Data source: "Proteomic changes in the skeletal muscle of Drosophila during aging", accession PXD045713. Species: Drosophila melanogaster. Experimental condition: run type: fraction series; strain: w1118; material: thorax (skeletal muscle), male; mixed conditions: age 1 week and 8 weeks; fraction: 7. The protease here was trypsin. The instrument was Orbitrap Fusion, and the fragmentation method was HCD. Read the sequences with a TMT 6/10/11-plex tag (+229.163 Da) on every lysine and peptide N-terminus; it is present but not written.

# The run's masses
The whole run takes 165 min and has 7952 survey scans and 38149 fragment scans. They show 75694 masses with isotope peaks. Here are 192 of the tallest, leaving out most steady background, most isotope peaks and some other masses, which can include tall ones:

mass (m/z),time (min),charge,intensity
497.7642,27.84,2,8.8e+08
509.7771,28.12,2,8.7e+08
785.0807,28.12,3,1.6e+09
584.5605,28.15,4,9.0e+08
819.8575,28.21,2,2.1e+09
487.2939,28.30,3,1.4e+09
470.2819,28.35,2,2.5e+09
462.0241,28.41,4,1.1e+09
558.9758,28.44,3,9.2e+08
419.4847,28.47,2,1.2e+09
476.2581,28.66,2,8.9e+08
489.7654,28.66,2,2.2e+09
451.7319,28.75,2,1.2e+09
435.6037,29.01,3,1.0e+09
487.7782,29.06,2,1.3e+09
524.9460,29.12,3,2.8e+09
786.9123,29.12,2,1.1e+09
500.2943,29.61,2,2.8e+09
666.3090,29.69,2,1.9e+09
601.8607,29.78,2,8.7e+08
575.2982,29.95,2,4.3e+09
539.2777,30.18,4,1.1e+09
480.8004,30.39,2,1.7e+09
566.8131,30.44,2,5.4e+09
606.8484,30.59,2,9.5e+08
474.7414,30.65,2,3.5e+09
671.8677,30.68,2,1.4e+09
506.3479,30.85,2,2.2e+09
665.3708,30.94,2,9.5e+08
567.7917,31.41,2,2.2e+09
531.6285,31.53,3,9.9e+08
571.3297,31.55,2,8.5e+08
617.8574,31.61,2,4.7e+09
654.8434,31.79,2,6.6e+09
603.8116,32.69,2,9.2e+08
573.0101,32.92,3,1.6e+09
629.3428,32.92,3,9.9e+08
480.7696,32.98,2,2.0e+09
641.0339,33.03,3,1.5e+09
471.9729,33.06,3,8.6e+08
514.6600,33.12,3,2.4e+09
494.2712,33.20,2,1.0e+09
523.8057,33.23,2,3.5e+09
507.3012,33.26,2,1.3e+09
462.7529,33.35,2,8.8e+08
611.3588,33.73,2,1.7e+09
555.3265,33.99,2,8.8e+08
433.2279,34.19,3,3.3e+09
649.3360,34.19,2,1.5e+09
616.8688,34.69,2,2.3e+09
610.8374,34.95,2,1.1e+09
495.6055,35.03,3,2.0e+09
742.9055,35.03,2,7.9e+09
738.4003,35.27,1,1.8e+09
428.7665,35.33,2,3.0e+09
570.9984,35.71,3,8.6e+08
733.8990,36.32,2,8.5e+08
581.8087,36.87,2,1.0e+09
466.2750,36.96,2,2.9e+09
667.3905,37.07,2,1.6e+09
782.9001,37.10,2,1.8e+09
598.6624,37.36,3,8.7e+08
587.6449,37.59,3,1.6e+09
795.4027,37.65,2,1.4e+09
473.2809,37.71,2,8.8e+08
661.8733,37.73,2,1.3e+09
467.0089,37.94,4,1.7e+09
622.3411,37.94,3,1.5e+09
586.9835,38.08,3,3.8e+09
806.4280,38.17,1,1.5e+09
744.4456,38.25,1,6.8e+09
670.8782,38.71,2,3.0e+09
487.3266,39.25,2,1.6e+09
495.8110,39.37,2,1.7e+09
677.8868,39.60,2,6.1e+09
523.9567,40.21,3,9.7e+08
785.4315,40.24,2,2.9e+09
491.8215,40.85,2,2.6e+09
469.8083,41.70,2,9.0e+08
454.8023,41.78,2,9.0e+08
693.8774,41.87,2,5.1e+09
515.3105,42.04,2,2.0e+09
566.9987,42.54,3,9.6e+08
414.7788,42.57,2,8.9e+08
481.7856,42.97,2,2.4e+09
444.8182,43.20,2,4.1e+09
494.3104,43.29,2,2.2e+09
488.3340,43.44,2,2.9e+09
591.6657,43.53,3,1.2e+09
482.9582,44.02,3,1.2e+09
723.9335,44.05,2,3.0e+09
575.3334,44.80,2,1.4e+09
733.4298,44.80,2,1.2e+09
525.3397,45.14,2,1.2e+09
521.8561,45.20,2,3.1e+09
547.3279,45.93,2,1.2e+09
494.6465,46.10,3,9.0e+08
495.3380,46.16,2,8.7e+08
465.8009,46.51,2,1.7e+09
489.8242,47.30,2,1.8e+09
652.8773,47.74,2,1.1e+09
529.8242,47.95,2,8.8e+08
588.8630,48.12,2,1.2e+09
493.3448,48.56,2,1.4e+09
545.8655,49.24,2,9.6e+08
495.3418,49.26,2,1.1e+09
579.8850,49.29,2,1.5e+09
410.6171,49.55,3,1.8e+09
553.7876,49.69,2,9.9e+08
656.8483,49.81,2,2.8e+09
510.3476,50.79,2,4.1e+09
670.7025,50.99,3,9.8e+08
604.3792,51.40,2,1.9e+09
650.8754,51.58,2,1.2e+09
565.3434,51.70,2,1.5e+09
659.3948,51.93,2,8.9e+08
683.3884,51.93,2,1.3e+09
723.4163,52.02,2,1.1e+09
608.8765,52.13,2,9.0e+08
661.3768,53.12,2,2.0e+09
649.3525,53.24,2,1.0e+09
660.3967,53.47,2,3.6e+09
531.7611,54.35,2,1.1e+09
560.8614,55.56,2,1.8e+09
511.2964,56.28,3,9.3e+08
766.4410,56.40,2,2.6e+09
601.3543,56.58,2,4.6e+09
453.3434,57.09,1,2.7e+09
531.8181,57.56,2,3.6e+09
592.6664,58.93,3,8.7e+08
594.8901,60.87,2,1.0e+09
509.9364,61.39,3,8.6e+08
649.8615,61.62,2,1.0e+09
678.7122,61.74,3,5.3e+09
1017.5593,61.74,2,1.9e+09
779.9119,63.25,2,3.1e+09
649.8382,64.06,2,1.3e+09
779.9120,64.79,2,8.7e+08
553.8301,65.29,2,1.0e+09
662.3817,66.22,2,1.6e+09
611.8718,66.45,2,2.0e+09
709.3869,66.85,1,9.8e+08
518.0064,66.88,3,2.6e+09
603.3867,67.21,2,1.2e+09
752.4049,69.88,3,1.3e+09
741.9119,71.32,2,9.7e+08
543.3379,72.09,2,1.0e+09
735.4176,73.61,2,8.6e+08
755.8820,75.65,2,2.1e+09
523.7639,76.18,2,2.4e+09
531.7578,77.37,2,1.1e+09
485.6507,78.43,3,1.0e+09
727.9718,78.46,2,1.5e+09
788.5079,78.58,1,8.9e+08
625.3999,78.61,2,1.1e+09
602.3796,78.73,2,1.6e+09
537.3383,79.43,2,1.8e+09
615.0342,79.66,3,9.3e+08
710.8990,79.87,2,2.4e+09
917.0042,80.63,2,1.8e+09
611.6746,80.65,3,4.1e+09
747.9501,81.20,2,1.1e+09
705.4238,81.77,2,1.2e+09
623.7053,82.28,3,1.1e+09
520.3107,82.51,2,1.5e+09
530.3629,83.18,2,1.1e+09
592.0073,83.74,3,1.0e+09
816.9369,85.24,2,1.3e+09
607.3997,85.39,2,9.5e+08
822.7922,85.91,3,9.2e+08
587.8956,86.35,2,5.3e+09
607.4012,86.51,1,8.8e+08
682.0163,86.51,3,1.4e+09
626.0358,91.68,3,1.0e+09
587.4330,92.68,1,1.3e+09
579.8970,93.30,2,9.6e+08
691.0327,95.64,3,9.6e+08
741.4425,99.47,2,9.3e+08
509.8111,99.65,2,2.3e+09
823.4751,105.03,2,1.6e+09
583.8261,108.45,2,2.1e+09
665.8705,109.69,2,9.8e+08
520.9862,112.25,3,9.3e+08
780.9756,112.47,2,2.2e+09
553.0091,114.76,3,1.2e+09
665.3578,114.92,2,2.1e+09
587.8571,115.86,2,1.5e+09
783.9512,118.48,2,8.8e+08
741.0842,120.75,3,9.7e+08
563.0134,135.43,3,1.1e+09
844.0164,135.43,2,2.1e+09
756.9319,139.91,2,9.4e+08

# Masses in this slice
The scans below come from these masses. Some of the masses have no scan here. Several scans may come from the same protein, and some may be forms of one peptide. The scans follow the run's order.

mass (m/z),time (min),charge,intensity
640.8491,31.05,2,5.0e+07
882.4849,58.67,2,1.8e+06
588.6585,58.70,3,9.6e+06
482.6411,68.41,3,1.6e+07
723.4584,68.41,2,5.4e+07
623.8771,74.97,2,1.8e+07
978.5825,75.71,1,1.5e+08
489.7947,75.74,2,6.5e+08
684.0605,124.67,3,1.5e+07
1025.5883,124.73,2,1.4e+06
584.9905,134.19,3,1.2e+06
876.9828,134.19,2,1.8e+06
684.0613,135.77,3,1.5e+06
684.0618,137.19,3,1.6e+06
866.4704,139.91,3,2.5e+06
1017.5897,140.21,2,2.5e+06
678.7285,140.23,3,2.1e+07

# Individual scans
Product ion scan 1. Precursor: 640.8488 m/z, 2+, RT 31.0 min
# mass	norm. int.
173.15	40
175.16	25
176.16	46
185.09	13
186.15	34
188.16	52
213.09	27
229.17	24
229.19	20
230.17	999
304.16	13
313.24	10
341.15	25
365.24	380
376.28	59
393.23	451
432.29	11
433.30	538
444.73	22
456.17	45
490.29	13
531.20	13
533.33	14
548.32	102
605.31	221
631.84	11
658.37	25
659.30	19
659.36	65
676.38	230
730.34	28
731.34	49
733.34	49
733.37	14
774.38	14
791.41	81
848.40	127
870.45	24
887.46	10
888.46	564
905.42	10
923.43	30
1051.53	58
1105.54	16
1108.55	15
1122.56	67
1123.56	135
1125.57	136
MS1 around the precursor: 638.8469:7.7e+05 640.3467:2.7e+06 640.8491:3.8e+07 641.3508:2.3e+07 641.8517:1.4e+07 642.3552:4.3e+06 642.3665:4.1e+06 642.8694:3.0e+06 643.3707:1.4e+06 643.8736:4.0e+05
Explained peaks: 376.28 -> y1 +K | 433.30 -> y2 +G | 548.32 -> y3 +D | 676.38 -> y4 +Q | 791.41 -> y5 +D | 888.46 -> y6 +P | 444.73 -> y6^2+ | 393.23 -> b1 +Y | 490.29 -> b2 +P | 605.31 -> b3 +D | 733.37 -> b4 +Q | 848.40 -> b5 +D | 905.42 -> b6 +G | 658.37 -> y4-18 | 659.36 -> y4-17 | 774.38 -> y5-17 | 870.45 -> y6-18 | 365.24 -> a1 | 631.84 -> precursor-18^2+ | 185.09 -> internal-PD-28 | 213.09 -> internal-PD | 341.15 -> internal-PDQ | 456.17 -> internal-PDQD | 230.17 -> tag ion
Shortlist:
* YPDQDGK, probability 0.99
Source protein: Prolyl endopeptidase (Dmel\CG5355, Q9VKW5)

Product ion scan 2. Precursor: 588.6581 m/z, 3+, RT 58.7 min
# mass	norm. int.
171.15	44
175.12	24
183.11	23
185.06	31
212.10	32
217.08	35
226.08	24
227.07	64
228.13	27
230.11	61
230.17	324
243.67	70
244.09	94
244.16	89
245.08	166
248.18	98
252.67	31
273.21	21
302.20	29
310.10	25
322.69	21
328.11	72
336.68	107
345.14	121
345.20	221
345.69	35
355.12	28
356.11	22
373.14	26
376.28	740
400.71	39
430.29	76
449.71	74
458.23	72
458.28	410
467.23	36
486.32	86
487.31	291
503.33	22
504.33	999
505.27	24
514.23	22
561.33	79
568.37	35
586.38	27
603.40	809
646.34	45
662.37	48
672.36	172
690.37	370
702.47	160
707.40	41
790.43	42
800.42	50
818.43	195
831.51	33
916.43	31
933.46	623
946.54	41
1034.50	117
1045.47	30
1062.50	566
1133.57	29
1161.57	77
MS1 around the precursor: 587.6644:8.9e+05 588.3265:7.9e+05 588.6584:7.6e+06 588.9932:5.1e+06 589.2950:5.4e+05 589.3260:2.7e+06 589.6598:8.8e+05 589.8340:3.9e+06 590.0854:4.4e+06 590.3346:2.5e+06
Explained peaks: 376.28 -> y1 +K | 504.33 -> y2 +Q | 252.67 -> y2^2+ | 603.40 -> y3 +V | 302.20 -> y3^2+ | 702.47 -> y4 +V | 831.51 -> y5 +E | 946.54 -> y6 +D | 345.20 -> b1 +D | 458.28 -> b2 +L | 690.37 -> b4 +MT | 818.43 -> b5 +Q | 933.46 -> b6 +D | 1062.50 -> b7 +E | 1161.57 -> b8 +V | 486.32 -> y2-18 | 487.31 -> y2-17 | 244.16 -> y2-17^2+ | 586.38 -> y3-17 | 672.36 -> b4-18 | 800.42 -> b5-18 | 916.43 -> b6-17 | 1045.47 -> b7-17 | 430.29 -> a2 | 561.33 -> a3 | 662.37 -> a4 | 790.43 -> a5 | 1034.50 -> a7 | 1133.57 -> a8 | 212.10 -> internal-TQ-18 | 217.08 -> internal-DE-28 | 227.07 -> internal-DE-18 | 228.13 -> internal-VQ | 230.11 -> internal-TQ | 244.09 -> internal-QD | 245.08 -> internal-DE | 345.14 -> internal-TQD | 355.12 -> internal-QDE-18 | 373.14 -> internal-QDE | 230.17 -> tag ion
Shortlist:
* DLMTQDEVVQK, probability 0.99
Source protein: IP16242p (Q29QZ8)

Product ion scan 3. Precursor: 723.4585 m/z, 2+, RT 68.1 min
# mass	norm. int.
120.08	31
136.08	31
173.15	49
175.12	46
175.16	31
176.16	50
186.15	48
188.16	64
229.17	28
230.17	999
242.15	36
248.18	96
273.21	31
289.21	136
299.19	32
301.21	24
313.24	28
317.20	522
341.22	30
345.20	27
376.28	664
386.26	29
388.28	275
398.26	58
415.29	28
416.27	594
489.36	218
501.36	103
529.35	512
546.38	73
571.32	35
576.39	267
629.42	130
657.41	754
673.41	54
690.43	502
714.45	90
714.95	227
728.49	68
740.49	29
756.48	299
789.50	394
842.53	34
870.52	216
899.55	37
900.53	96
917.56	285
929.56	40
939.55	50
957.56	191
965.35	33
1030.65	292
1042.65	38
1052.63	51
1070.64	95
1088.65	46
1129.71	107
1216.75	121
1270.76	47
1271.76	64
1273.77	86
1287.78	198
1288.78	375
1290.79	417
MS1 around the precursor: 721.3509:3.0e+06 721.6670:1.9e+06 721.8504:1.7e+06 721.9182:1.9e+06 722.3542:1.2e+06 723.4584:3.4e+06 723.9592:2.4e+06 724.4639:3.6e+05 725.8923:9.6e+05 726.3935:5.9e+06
Explained peaks: 376.28 -> y1 +K | 489.36 -> y2 +L | 576.39 -> y3 +S | 690.43 -> y4 +N | 789.50 -> y5 +V | 917.56 -> y6 +Q | 1030.65 -> y7 +L | 1129.71 -> y8 +V | 317.20 -> b1 +S | 416.27 -> b2 +V | 529.35 -> b3 +L | 657.41 -> b4 +Q | 756.48 -> b5 +V | 870.52 -> b6 +N | 957.56 -> b7 +S | 1070.64 -> b8 +L | 673.41 -> y4-17 | 899.55 -> y6-18 | 900.53 -> y6-17 | 398.26 -> b2-18 | 939.55 -> b7-18 | 1052.63 -> b8-18 | 289.21 -> a1 | 388.28 -> a2 | 501.36 -> a3 | 629.42 -> a4 | 728.49 -> a5 | 842.53 -> a6 | 929.56 -> a7 | 1042.65 -> a8 | 714.45 -> precursor-18^2+ | 714.95 -> precursor-17^2+ | 242.15 -> internal-LQ | 341.22 -> internal-VLQ | 230.17 -> tag ion
Shortlist:
* SVLQVNSLK, probability 0.99
Source protein: Prolyl endopeptidase (Dmel\CG5355, Q9VKW5)

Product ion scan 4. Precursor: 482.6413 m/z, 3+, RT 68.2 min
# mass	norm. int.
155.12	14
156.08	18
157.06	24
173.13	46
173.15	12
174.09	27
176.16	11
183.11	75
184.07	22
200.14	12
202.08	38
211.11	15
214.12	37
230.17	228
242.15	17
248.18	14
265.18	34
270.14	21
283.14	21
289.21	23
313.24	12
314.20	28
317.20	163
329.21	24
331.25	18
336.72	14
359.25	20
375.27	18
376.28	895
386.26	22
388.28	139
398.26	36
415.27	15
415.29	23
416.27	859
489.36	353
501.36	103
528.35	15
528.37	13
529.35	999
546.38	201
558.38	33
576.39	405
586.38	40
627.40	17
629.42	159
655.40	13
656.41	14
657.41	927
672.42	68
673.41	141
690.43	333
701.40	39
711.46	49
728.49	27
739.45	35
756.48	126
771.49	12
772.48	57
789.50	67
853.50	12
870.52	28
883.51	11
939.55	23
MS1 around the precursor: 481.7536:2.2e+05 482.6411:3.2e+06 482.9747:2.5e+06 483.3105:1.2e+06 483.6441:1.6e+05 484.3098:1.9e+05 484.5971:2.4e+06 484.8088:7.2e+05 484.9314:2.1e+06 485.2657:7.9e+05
The same neutral mass as scan 3, in a different charge state and at about the same time. The peaks in common include scan 3's b4, b5, b6, y1, y2, y3, y4 and y5.
Explained peaks: 376.28 -> y1 +K | 489.36 -> y2 +L | 576.39 -> y3 +S | 690.43 -> y4 +N | 789.50 -> y5 +V | 317.20 -> b1 +S | 416.27 -> b2 +V | 529.35 -> b3 +L | 657.41 -> b4 +Q | 756.48 -> b5 +V | 870.52 -> b6 +N | 359.25 -> y1-17 | 558.38 -> y3-18 | 672.42 -> y4-18 | 673.41 -> y4-17 | 336.72 -> y4-18^2+ | 771.49 -> y5-18 | 772.48 -> y5-17 | 398.26 -> b2-18 | 739.45 -> b5-17 | 853.50 -> b6-17 | 939.55 -> b7-18 | 289.21 -> a1 | 388.28 -> a2 | 501.36 -> a3 | 629.42 -> a4 | 728.49 -> a5 | 174.09 -> internal-NS-28 | 184.07 -> internal-NS-18 | 202.08 -> internal-NS | 214.12 -> internal-VN | 242.15 -> internal-LQ | 230.17 -> tag ion
Shortlist:
* SVLQVNSLK, probability 0.99
Source protein: Prolyl endopeptidase (Dmel\CG5355, Q9VKW5)

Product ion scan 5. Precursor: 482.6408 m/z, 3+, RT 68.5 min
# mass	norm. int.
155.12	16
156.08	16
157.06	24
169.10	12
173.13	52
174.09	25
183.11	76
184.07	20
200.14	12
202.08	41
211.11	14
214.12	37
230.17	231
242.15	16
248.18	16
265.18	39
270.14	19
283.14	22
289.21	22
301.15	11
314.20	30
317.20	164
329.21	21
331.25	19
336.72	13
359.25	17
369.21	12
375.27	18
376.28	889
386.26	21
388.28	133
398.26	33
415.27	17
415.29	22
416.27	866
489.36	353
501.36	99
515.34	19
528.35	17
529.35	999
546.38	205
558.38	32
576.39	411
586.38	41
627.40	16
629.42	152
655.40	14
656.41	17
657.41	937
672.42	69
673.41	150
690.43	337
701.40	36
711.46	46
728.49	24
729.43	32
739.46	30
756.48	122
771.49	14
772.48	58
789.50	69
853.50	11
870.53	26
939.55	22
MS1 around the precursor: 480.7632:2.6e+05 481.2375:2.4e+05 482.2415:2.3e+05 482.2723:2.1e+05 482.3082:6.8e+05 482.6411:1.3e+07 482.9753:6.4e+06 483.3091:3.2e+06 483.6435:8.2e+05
The same precursor as scan 4 and at about the same time. The peaks in common include that scan's b4, b5, b6, y1, y2, y3, y4 and y5.
Explained peaks: 376.28 -> y1 +K | 489.36 -> y2 +L | 576.39 -> y3 +S | 690.43 -> y4 +N | 789.50 -> y5 +V | 317.20 -> b1 +S | 416.27 -> b2 +V | 529.35 -> b3 +L | 657.41 -> b4 +Q | 756.48 -> b5 +V | 870.53 -> b6 +N | 359.25 -> y1-17 | 558.38 -> y3-18 | 672.42 -> y4-18 | 673.41 -> y4-17 | 336.72 -> y4-18^2+ | 771.49 -> y5-18 | 772.48 -> y5-17 | 398.26 -> b2-18 | 739.46 -> b5-17 | 853.50 -> b6-17 | 939.55 -> b7-18 | 289.21 -> a1 | 388.28 -> a2 | 501.36 -> a3 | 629.42 -> a4 | 728.49 -> a5 | 174.09 -> internal-NS-28 | 184.07 -> internal-NS-18 | 202.08 -> internal-NS | 214.12 -> internal-VN | 242.15 -> internal-LQ | 283.14 -> internal-VNS-18 | 301.15 -> internal-VNS | 230.17 -> tag ion
Shortlist:
* SVLQVNSLK, probability 0.99
Source protein: Prolyl endopeptidase (Dmel\CG5355, Q9VKW5)

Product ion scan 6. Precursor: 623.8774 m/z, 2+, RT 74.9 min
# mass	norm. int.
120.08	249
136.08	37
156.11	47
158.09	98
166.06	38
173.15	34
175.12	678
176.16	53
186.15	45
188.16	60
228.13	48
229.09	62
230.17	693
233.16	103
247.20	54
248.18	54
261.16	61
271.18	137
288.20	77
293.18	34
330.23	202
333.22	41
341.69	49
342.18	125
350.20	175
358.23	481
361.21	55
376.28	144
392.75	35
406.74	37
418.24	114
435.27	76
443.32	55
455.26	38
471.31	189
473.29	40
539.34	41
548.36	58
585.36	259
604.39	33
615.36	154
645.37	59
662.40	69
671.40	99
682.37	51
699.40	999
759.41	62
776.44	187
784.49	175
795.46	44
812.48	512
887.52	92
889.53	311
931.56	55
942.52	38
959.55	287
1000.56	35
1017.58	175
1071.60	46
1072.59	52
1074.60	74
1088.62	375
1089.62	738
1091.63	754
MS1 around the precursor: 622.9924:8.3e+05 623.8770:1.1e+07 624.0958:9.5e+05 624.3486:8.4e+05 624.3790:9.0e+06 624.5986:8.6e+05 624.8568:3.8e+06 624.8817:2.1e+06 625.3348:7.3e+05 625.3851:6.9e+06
Explained peaks: 175.12 -> y1 +R | 288.20 -> y2 +L | 435.27 -> y3 +F | 548.36 -> y4 +I | 662.40 -> y5 +N | 776.44 -> y6 +N | 889.53 -> y7 +I | 358.23 -> b1 +Q | 471.31 -> b2 +I | 585.36 -> b3 +N | 699.40 -> b4 +N | 812.48 -> b5 +I | 959.55 -> b6 +F | 158.09 -> y1-17 | 271.18 -> y2-17 | 418.24 -> y3-17 | 645.37 -> y5-17 | 759.41 -> y6-17 | 682.37 -> b4-17 | 795.46 -> b5-17 | 942.52 -> b6-17 | 330.23 -> a1 | 443.32 -> a2 | 671.40 -> a4 | 784.49 -> a5 | 931.56 -> a6 | 615.36 -> precursor-17^2+ | 228.13 -> internal-IN | 229.09 -> internal-NN | 233.16 -> internal-IF-28 | 261.16 -> internal-IF | 342.18 -> internal-INN | 455.26 -> internal-INNI | 120.08 -> immonium F | 230.17 -> tag ion
Shortlist:
* QINNIFLR, probability 0.99
Source protein: Widerborst, isoform H (wdb, A0A6F7R657)

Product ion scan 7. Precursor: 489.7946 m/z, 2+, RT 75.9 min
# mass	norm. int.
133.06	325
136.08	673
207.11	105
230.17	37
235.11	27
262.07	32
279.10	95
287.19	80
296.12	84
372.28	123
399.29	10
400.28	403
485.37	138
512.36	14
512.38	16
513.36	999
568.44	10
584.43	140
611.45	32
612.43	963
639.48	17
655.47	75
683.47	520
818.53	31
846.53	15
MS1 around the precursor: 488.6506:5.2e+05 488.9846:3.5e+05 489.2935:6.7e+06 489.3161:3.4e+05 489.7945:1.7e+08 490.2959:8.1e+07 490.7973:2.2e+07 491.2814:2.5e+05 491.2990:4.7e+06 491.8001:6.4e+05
Explained peaks: 133.06 -> y1 +N | 296.12 -> y2 +Y | 287.19 -> b1 +G | 400.28 -> b2 +L | 513.36 -> b3 +L | 612.43 -> b4 +V | 683.47 -> b5 +A | 846.53 -> b6 +Y | 279.10 -> y2-17 | 372.28 -> a2 | 485.37 -> a3 | 584.43 -> a4 | 655.47 -> a5 | 818.53 -> a6 | 207.11 -> internal-AY-28 | 235.11 -> internal-AY | 136.08 -> immonium Y | 230.17 -> tag ion
Shortlist:
* GLLVAYN, probability 0.99
Source protein: Protein dj-1beta (dj-1beta, Q9VA37)

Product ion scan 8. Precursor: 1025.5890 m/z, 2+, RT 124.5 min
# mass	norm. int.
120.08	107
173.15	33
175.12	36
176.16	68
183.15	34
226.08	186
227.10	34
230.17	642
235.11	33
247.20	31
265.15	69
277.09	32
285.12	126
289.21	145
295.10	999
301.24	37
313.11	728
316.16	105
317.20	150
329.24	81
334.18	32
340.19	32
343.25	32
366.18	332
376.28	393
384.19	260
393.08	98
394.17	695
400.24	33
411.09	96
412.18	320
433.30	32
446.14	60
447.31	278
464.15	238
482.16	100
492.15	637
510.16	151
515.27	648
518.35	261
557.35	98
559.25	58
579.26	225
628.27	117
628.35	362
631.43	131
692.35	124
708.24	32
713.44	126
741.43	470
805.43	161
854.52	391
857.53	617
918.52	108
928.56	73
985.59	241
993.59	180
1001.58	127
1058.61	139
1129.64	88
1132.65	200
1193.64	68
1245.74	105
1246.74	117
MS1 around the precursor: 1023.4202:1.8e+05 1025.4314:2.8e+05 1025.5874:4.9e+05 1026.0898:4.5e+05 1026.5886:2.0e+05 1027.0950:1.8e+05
Explained peaks: 376.28 -> y1 +K | 447.31 -> y2 +A | 518.35 -> y3 +A | 631.43 -> y4 +L | 857.53 -> y6 +PE | 928.56 -> y7 +A | 985.59 -> y8 +G | 1132.65 -> y9 +F | 1245.74 -> y10 +L | 317.20 -> b1 +S | 579.26 -> b3 +M[+15.9949]D | 692.35 -> b4 +L | 805.43 -> b5 +L | 918.52 -> b6 +L | 1193.64 -> b9 +FGA | 400.24 -> b2-64 | 515.27 -> b3-64 | 628.35 -> b4-64 | 741.43 -> b5-64 | 854.52 -> b6-64 | 1001.58 -> b7-64 | 1058.61 -> b8-64 | 1129.64 -> b9-64 | 289.21 -> a1 | 993.59 -> precursor-64^2+ | 340.19 -> internal-PEL | 120.08 -> immonium F | 230.17 -> tag ion | 1246.74 -> y10 M+1
Shortlist:
* SM[+15.9949]DLLLFGAPELAAK, probability 0.99
Source protein: Probable cytochrome P450 6a20 (Cyp6a20, Q9V773)

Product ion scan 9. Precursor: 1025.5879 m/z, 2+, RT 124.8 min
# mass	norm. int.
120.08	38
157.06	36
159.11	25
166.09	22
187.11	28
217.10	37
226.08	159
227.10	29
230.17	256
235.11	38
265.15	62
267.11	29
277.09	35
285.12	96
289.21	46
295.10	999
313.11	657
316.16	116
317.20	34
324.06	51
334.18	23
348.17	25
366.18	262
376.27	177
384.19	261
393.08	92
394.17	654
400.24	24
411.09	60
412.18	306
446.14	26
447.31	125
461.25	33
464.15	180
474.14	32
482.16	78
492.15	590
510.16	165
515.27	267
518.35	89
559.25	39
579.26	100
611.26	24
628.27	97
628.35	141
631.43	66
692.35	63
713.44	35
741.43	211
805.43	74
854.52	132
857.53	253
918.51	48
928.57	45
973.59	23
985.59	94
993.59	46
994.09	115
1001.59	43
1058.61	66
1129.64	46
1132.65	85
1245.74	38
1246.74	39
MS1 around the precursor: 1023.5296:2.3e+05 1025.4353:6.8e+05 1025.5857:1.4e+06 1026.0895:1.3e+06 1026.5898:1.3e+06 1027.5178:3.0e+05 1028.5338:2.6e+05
Same precursor as scan 8 and at about the same time. Shared peaks include scan 8's y2, y3, y4, y6, y7, y8, y9 and y10.
Explained peaks: 376.27 -> y1 +K | 447.31 -> y2 +A | 518.35 -> y3 +A | 631.43 -> y4 +L | 857.53 -> y6 +PE | 928.57 -> y7 +A | 985.59 -> y8 +G | 1132.65 -> y9 +F | 1245.74 -> y10 +L | 317.20 -> b1 +S | 579.26 -> b3 +M[+15.9949]D | 692.35 -> b4 +L | 805.43 -> b5 +L | 918.51 -> b6 +L | 400.24 -> b2-64 | 515.27 -> b3-64 | 628.35 -> b4-64 | 741.43 -> b5-64 | 854.52 -> b6-64 | 1001.59 -> b7-64 | 1058.61 -> b8-64 | 1129.64 -> b9-64 | 289.21 -> a1 | 993.59 -> precursor-64^2+ | 120.08 -> immonium F | 230.17 -> tag ion | 1246.74 -> y10 M+1
Shortlist:
* SM[+15.9949]DLLLFGAPELAAK, probability 0.99
Source protein: Probable cytochrome P450 6a20 (Cyp6a20, Q9V773)

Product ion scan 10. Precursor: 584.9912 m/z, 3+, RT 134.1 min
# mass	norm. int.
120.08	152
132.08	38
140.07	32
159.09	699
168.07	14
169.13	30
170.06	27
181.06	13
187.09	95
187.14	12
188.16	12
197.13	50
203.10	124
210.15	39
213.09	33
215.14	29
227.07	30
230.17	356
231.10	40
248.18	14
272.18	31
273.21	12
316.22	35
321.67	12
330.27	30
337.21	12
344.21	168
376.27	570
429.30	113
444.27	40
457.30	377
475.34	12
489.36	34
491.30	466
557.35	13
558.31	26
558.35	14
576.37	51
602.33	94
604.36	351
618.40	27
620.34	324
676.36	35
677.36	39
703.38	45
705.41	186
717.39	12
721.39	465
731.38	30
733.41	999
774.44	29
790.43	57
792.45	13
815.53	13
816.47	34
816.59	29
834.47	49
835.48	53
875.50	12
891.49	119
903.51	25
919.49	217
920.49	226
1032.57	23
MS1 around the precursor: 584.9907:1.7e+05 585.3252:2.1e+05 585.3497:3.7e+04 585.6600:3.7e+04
Explained peaks: 376.27 -> y1 +K | 491.30 -> y2 +D | 620.34 -> y3 +E | 721.39 -> y4 +T | 834.47 -> y5 +L | 344.21 -> b1 +N | 457.30 -> b2 +L | 604.36 -> b3 +F | 733.41 -> b4 +E | 919.49 -> b5 +W | 1032.57 -> b6 +L | 602.33 -> y3-18 | 703.38 -> y4-18 | 816.47 -> y5-18 | 316.22 -> a1 | 429.30 -> a2 | 576.37 -> a3 | 705.41 -> a4 | 891.49 -> a5 | 187.14 -> internal-LT-28 | 197.13 -> internal-LT-18 | 203.10 -> internal-TE-28 | 213.09 -> internal-TE-18 | 215.14 -> internal-LT | 231.10 -> internal-TE | 120.08 -> immonium F | 159.09 -> immonium W | 230.17 -> tag ion | 835.48 -> y5 M+1 | 920.49 -> b5 M+1
Shortlist:
* NLFEWLTEDK, probability 0.99
Source protein: Fiery mountain, isoform D (fmt, M9PEH8)

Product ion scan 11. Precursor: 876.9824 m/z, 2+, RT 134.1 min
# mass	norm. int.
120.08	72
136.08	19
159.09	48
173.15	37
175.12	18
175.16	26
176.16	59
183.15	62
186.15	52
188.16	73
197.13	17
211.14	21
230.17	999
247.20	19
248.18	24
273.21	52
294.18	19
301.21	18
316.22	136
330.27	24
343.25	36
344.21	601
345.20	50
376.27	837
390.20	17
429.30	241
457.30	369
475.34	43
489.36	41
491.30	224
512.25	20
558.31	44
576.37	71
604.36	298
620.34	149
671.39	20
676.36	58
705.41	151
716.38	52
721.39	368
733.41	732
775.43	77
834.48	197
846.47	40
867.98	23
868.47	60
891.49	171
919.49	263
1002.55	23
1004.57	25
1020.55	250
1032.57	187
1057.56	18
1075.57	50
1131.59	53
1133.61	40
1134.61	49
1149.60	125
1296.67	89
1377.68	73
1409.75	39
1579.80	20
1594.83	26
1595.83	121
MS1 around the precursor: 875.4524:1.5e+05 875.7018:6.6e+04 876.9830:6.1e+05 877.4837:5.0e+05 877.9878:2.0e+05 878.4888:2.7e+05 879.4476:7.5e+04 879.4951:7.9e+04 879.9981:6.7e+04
The same neutral mass as scan 10, at another charge and at about the same time. The peaks in common include that scan's b4, b5, b6, y1, y2, y3, y4 and y5.
Explained peaks: 376.27 -> y1 +K | 491.30 -> y2 +D | 620.34 -> y3 +E | 721.39 -> y4 +T | 834.48 -> y5 +L | 1020.55 -> y6 +W | 1149.60 -> y7 +E | 1296.67 -> y8 +F | 1409.75 -> y9 +L | 344.21 -> b1 +N | 457.30 -> b2 +L | 604.36 -> b3 +F | 733.41 -> b4 +E | 919.49 -> b5 +W | 1032.57 -> b6 +L | 1133.61 -> b7 +T | 1377.68 -> b9 +ED | 1002.55 -> y6-18 | 1131.59 -> y7-18 | 716.38 -> b4-17 | 316.22 -> a1 | 429.30 -> a2 | 576.37 -> a3 | 705.41 -> a4 | 891.49 -> a5 | 1004.57 -> a6 | 867.98 -> precursor-18^2+ | 868.47 -> precursor-17^2+ | 390.20 -> internal-LFE | 120.08 -> immonium F | 159.09 -> immonium W | 230.17 -> tag ion | 1134.61 -> b7 M+1
Shortlist:
* NLFEWLTEDK, probability 0.99
Source protein: Fiery mountain, isoform D (fmt, M9PEH8)

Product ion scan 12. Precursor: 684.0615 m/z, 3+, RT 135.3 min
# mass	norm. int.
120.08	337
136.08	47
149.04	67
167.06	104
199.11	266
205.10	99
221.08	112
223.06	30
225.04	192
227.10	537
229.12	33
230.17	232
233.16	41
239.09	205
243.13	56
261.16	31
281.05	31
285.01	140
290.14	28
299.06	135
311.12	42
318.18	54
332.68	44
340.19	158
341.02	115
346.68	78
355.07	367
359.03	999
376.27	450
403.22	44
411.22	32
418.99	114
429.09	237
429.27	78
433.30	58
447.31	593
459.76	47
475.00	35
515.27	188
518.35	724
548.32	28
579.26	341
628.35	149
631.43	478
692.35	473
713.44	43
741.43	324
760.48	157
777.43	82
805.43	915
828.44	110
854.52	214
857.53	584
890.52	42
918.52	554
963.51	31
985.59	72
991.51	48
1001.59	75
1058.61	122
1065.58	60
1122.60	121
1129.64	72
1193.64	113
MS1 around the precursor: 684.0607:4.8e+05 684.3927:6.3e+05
Same neutral mass as scan 8, at another charge, but 11 min later. The peaks in common include that scan's b6, b9, y1, y2, y3, y4, y6 and y8.
Explained peaks: 376.27 -> y1 +K | 447.31 -> y2 +A | 518.35 -> y3 +A | 631.43 -> y4 +L | 760.48 -> y5 +E | 857.53 -> y6 +P | 429.27 -> y6^2+ | 985.59 -> y8 +GA | 579.26 -> b3 +SM[+15.9949]D | 692.35 -> b4 +L | 805.43 -> b5 +L | 918.52 -> b6 +L | 1065.58 -> b7 +F | 1122.60 -> b8 +G | 1193.64 -> b9 +A | 515.27 -> b3-64 | 628.35 -> b4-64 | 741.43 -> b5-64 | 854.52 -> b6-64 | 1001.59 -> b7-64 | 1058.61 -> b8-64 | 1129.64 -> b9-64 | 777.43 -> a5 | 890.52 -> a6 | 199.11 -> internal-PE-28 | 205.10 -> internal-FG | 227.10 -> internal-PE | 229.12 -> internal-DL | 233.16 -> internal-LF-28 | 243.13 -> internal-EL | 261.16 -> internal-LF | 318.18 -> internal-LFG | 340.19 -> internal-PEL | 411.22 -> internal-APEL | 120.08 -> immonium F | 230.17 -> tag ion
Shortlist:
* SM[+15.9949]DLLLFGAPELAAK, probability 0.99
Source protein: Probable cytochrome P450 6a20 (Cyp6a20, Q9V773)

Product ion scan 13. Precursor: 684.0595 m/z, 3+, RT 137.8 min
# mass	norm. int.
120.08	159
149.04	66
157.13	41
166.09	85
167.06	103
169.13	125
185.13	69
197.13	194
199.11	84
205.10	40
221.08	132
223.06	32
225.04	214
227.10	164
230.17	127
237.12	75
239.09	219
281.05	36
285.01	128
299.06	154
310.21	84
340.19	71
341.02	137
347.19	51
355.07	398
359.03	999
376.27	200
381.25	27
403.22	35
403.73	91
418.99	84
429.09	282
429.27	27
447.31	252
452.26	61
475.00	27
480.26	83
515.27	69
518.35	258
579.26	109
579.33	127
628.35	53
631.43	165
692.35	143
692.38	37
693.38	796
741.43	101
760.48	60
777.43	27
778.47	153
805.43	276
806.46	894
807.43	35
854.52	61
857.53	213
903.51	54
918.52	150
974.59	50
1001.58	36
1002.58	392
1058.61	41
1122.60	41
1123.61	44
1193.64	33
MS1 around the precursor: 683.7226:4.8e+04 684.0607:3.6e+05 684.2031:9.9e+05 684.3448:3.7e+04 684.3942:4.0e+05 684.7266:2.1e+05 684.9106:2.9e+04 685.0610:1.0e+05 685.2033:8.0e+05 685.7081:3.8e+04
The same neutral mass as scan 9, in a different charge state, but 13 min later. The peaks in common include scan 9's b4, b5, b6, y1, y2, y3, y4 and y6.
Explained peaks: 376.27 -> y1 +K | 447.31 -> y2 +A | 518.35 -> y3 +A | 631.43 -> y4 +L | 760.48 -> y5 +E | 857.53 -> y6 +P | 429.27 -> y6^2+ | 579.26 -> b3 +SM[+15.9949]D | 692.35 -> b4 +L | 805.43 -> b5 +L | 918.52 -> b6 +L | 1122.60 -> b8 +FG | 1193.64 -> b9 +A | 515.27 -> b3-64 | 628.35 -> b4-64 | 741.43 -> b5-64 | 854.52 -> b6-64 | 1001.58 -> b7-64 | 1058.61 -> b8-64 | 777.43 -> a5 | 340.19 -> internal-PEL | 120.08 -> immonium F | 230.17 -> tag ion | 1123.61 -> b8 M+1
Shortlist:
* SM[+15.9949]DLLLFGAPELAAK, probability 0.99
Source protein: Probable cytochrome P450 6a20 (Cyp6a20, Q9V773)

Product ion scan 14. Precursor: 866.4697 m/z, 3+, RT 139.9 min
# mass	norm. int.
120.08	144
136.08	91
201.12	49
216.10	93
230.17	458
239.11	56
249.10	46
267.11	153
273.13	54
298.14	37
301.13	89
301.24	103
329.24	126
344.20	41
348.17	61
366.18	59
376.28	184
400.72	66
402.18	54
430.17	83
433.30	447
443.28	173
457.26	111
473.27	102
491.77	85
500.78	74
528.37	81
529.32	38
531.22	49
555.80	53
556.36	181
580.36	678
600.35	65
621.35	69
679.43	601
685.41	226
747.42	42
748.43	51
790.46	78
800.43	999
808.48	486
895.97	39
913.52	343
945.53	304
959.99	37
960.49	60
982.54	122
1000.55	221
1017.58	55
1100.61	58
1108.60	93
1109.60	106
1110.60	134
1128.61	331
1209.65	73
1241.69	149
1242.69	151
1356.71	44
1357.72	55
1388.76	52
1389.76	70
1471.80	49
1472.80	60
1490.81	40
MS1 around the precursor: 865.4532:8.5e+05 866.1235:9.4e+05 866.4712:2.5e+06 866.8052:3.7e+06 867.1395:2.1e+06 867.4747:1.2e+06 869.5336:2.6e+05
Explained peaks: 376.28 -> y1 +K | 433.30 -> y2 +G | 580.36 -> y3 +F | 679.43 -> y4 +V | 808.48 -> y5 +E | 945.53 -> y6 +H | 473.27 -> y6^2+ | 1108.60 -> y7 +Y | 1209.65 -> y8 +T | 1356.71 -> y9 +F | 329.24 -> b1 +V | 443.28 -> b2 +N | 556.36 -> b3 +I | 685.41 -> b4 +E | 800.43 -> b5 +D | 913.52 -> b6 +I | 1000.55 -> b7 +S | 1128.61 -> b8 +Q | 1241.69 -> b9 +L | 1388.76 -> b10 +F | 959.99 -> b14^2+ | 790.46 -> y5-18 | 982.54 -> b7-18 | 1110.60 -> b8-18 | 1471.80 -> b11-18 | 301.24 -> a1 | 528.37 -> a3 | 1100.61 -> a8 | 201.12 -> internal-IS | 216.10 -> internal-SQ | 239.11 -> internal-HE-28 | 249.10 -> internal-HE-18 | 267.11 -> internal-HE | 273.13 -> internal-YH-28 | 301.13 -> internal-YH | 348.17 -> internal-HEV-18 | 366.18 -> internal-HEV | 402.18 -> internal-TYH | 430.17 -> internal-YHE | 531.22 -> internal-TYHE | 120.08 -> immonium F | 136.08 -> immonium Y | 230.17 -> tag ion | 960.49 -> b14^2+ M+1 | 1109.60 -> y7 M+1 | 1242.69 -> b9 M+1 | 1357.72 -> y9 M+1 | 1389.76 -> b10 M+1 | 1472.80 -> b11-18 M+1
Shortlist:
* VNIEDISQLFTYHEVFGK, probability 0.99
Source protein: CROL ALPHA (crol, O61360)

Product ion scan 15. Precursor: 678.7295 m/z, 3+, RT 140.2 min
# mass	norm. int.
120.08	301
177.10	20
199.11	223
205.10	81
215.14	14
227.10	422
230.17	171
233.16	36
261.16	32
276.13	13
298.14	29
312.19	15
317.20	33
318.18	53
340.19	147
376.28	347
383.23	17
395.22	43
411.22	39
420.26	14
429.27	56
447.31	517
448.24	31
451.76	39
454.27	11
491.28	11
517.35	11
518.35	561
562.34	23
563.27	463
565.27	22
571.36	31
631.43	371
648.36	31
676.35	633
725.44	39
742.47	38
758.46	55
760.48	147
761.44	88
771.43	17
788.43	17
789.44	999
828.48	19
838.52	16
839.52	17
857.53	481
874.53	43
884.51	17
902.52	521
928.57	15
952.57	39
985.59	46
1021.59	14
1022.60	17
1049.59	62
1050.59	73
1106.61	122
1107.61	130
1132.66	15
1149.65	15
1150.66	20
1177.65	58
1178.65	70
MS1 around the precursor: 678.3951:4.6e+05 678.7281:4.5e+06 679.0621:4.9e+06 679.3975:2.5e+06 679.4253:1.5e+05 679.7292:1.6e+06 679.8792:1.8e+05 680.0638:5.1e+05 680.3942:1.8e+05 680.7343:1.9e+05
Relative to scan 13, the neutral mass is about 15.99 Da lighter. Shared peaks include scan 13's y1, y2, y3, y4, y5, y6 and y6^2+. Moved by the same mass: that scan's b3 to 563.27, b4 to 676.35, b5 to 789.44, b6 to 902.52, b8 to 1106.61.
Explained peaks: 376.28 -> y1 +K | 447.31 -> y2 +A | 518.35 -> y3 +A | 631.43 -> y4 +L | 760.48 -> y5 +E | 857.53 -> y6 +P | 429.27 -> y6^2+ | 928.57 -> y7 +A | 985.59 -> y8 +G | 1132.66 -> y9 +F | 317.20 -> b1 +S | 448.24 -> b2 +M | 563.27 -> b3 +D | 676.35 -> b4 +L | 789.44 -> b5 +L | 902.52 -> b6 +L | 1049.59 -> b7 +F | 1106.61 -> b8 +G | 1177.65 -> b9 +A | 742.47 -> y5-18 | 839.52 -> y6-18 | 420.26 -> y6-18^2+ | 771.43 -> b5-18 | 884.51 -> b6-18 | 648.36 -> a4 | 761.44 -> a5 | 874.53 -> a6 | 1021.59 -> a7 | 1149.65 -> a9 | 177.10 -> internal-FG-28 | 199.11 -> internal-PE-28 | 205.10 -> internal-FG | 227.10 -> internal-PE | 233.16 -> internal-LF-28 | 261.16 -> internal-LF | 276.13 -> internal-FGA | 298.14 -> internal-APE | 318.18 -> internal-LFG | 340.19 -> internal-PEL | 411.22 -> internal-APEL | 120.08 -> immonium F | 230.17 -> tag ion | 1022.60 -> a7 M+1 | 1050.59 -> b7 M+1 | 1107.61 -> b8 M+1 | 1150.66 -> a9 M+1 | 1178.65 -> b9 M+1
Shortlist:
* SMDLLLFGAPELAAK, probability 0.99
Source protein: Probable cytochrome P450 6a20 (Cyp6a20, Q9V773)
Probable second peptide in the scan: ILDPGLNILVPVADK/3 at m/z 679.09, with 562.34 -> y3 | 571.36 -> b3 | 725.44 -> b5 | 758.46 -> y5 | 838.52 -> b6 | 952.57 -> b7

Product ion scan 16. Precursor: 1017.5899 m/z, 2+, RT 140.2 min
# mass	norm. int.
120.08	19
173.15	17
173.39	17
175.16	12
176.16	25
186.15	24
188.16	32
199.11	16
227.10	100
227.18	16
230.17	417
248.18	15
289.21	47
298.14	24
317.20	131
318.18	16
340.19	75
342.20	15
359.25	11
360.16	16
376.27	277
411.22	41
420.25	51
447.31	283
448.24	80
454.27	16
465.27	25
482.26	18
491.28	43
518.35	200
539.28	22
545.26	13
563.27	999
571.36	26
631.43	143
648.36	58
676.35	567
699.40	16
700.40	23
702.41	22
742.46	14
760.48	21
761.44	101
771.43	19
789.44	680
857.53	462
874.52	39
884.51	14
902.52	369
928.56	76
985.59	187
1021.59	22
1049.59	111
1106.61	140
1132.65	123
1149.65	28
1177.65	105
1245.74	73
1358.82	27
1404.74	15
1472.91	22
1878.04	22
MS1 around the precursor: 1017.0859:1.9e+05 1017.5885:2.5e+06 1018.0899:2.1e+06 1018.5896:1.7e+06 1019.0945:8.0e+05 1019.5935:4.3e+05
Same neutral mass as scan 15, at another charge and at about the same time. Shared peaks include that scan's y2, y3, y4, y5, y6, y7, y8 and y9.
Explained peaks: 376.27 -> y1 +K | 447.31 -> y2 +A | 518.35 -> y3 +A | 631.43 -> y4 +L | 760.48 -> y5 +E | 857.53 -> y6 +P | 928.56 -> y7 +A | 985.59 -> y8 +G | 1132.65 -> y9 +F | 1245.74 -> y10 +L | 1358.82 -> y11 +L | 317.20 -> b1 +S | 448.24 -> b2 +M | 563.27 -> b3 +D | 676.35 -> b4 +L | 789.44 -> b5 +L | 902.52 -> b6 +L | 1049.59 -> b7 +F | 1106.61 -> b8 +G | 1177.65 -> b9 +A | 359.25 -> y1-17 | 742.46 -> y5-18 | 545.26 -> b3-18 | 771.43 -> b5-18 | 884.51 -> b6-18 | 289.21 -> a1 | 420.25 -> a2 | 648.36 -> a4 | 761.44 -> a5 | 874.52 -> a6 | 1021.59 -> a7 | 1149.65 -> a9 | 199.11 -> internal-PE-28 | 227.10 -> internal-PE | 227.18 -> internal-LL | 298.14 -> internal-APE | 318.18 -> internal-LFG | 340.19 -> internal-PEL | 342.20 -> internal-DLL | 360.16 -> internal-MDL | 411.22 -> internal-APEL | 482.26 -> internal-PELAA | 120.08 -> immonium F | 230.17 -> tag ion
Shortlist:
* SMDLLLFGAPELAAK, probability 0.99
Source protein: Probable cytochrome P450 6a20 (Cyp6a20, Q9V773)

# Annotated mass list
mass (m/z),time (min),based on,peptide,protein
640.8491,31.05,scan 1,YPDQDGK,Prolyl endopeptidase (Q9VKW5)
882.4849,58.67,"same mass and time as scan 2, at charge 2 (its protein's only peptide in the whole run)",DLMTQDEVVQK,IP16242p (Q29QZ8) (rests on one peptide)
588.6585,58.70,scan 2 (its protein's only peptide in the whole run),DLMTQDEVVQK,IP16242p (Q29QZ8) (rests on one peptide)
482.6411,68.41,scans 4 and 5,SVLQVNSLK,Prolyl endopeptidase (Q9VKW5)
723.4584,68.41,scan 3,SVLQVNSLK,Prolyl endopeptidase (Q9VKW5)
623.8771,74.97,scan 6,QINNIFLR,wdb
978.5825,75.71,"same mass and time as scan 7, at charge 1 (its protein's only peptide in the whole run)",GLLVAYN,dj-1beta (rests on one peptide)
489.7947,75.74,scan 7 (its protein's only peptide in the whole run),GLLVAYN,dj-1beta (rests on one peptide)
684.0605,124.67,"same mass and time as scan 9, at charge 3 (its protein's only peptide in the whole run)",SM[+15.9949]DLLLFGAPELAAK,Cyp6a20 (rests on one peptide)
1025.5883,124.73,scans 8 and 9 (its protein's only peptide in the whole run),SM[+15.9949]DLLLFGAPELAAK,Cyp6a20 (rests on one peptide)
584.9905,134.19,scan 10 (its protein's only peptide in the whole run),NLFEWLTEDK,fmt (rests on one peptide)
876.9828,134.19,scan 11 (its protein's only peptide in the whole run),NLFEWLTEDK,fmt (rests on one peptide)
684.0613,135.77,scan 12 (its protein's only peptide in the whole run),SM[+15.9949]DLLLFGAPELAAK,Cyp6a20 (rests on one peptide)
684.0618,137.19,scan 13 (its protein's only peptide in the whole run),SM[+15.9949]DLLLFGAPELAAK,Cyp6a20 (rests on one peptide)
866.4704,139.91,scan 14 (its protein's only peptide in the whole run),VNIEDISQLFTYHEVFGK,crol (rests on one peptide)
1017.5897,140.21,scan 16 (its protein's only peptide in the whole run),SMDLLLFGAPELAAK,Cyp6a20 (rests on one peptide)
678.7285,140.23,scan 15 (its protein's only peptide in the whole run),SMDLLLFGAPELAAK,Cyp6a20 (rests on one peptide)

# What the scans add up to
- Scans 1, 3, 4 and 5: 2 peptides of Prolyl endopeptidase (Dmel\CG5355, Q9VKW5). These scans cover residues 236-242 and 403-411 of its 756 residues.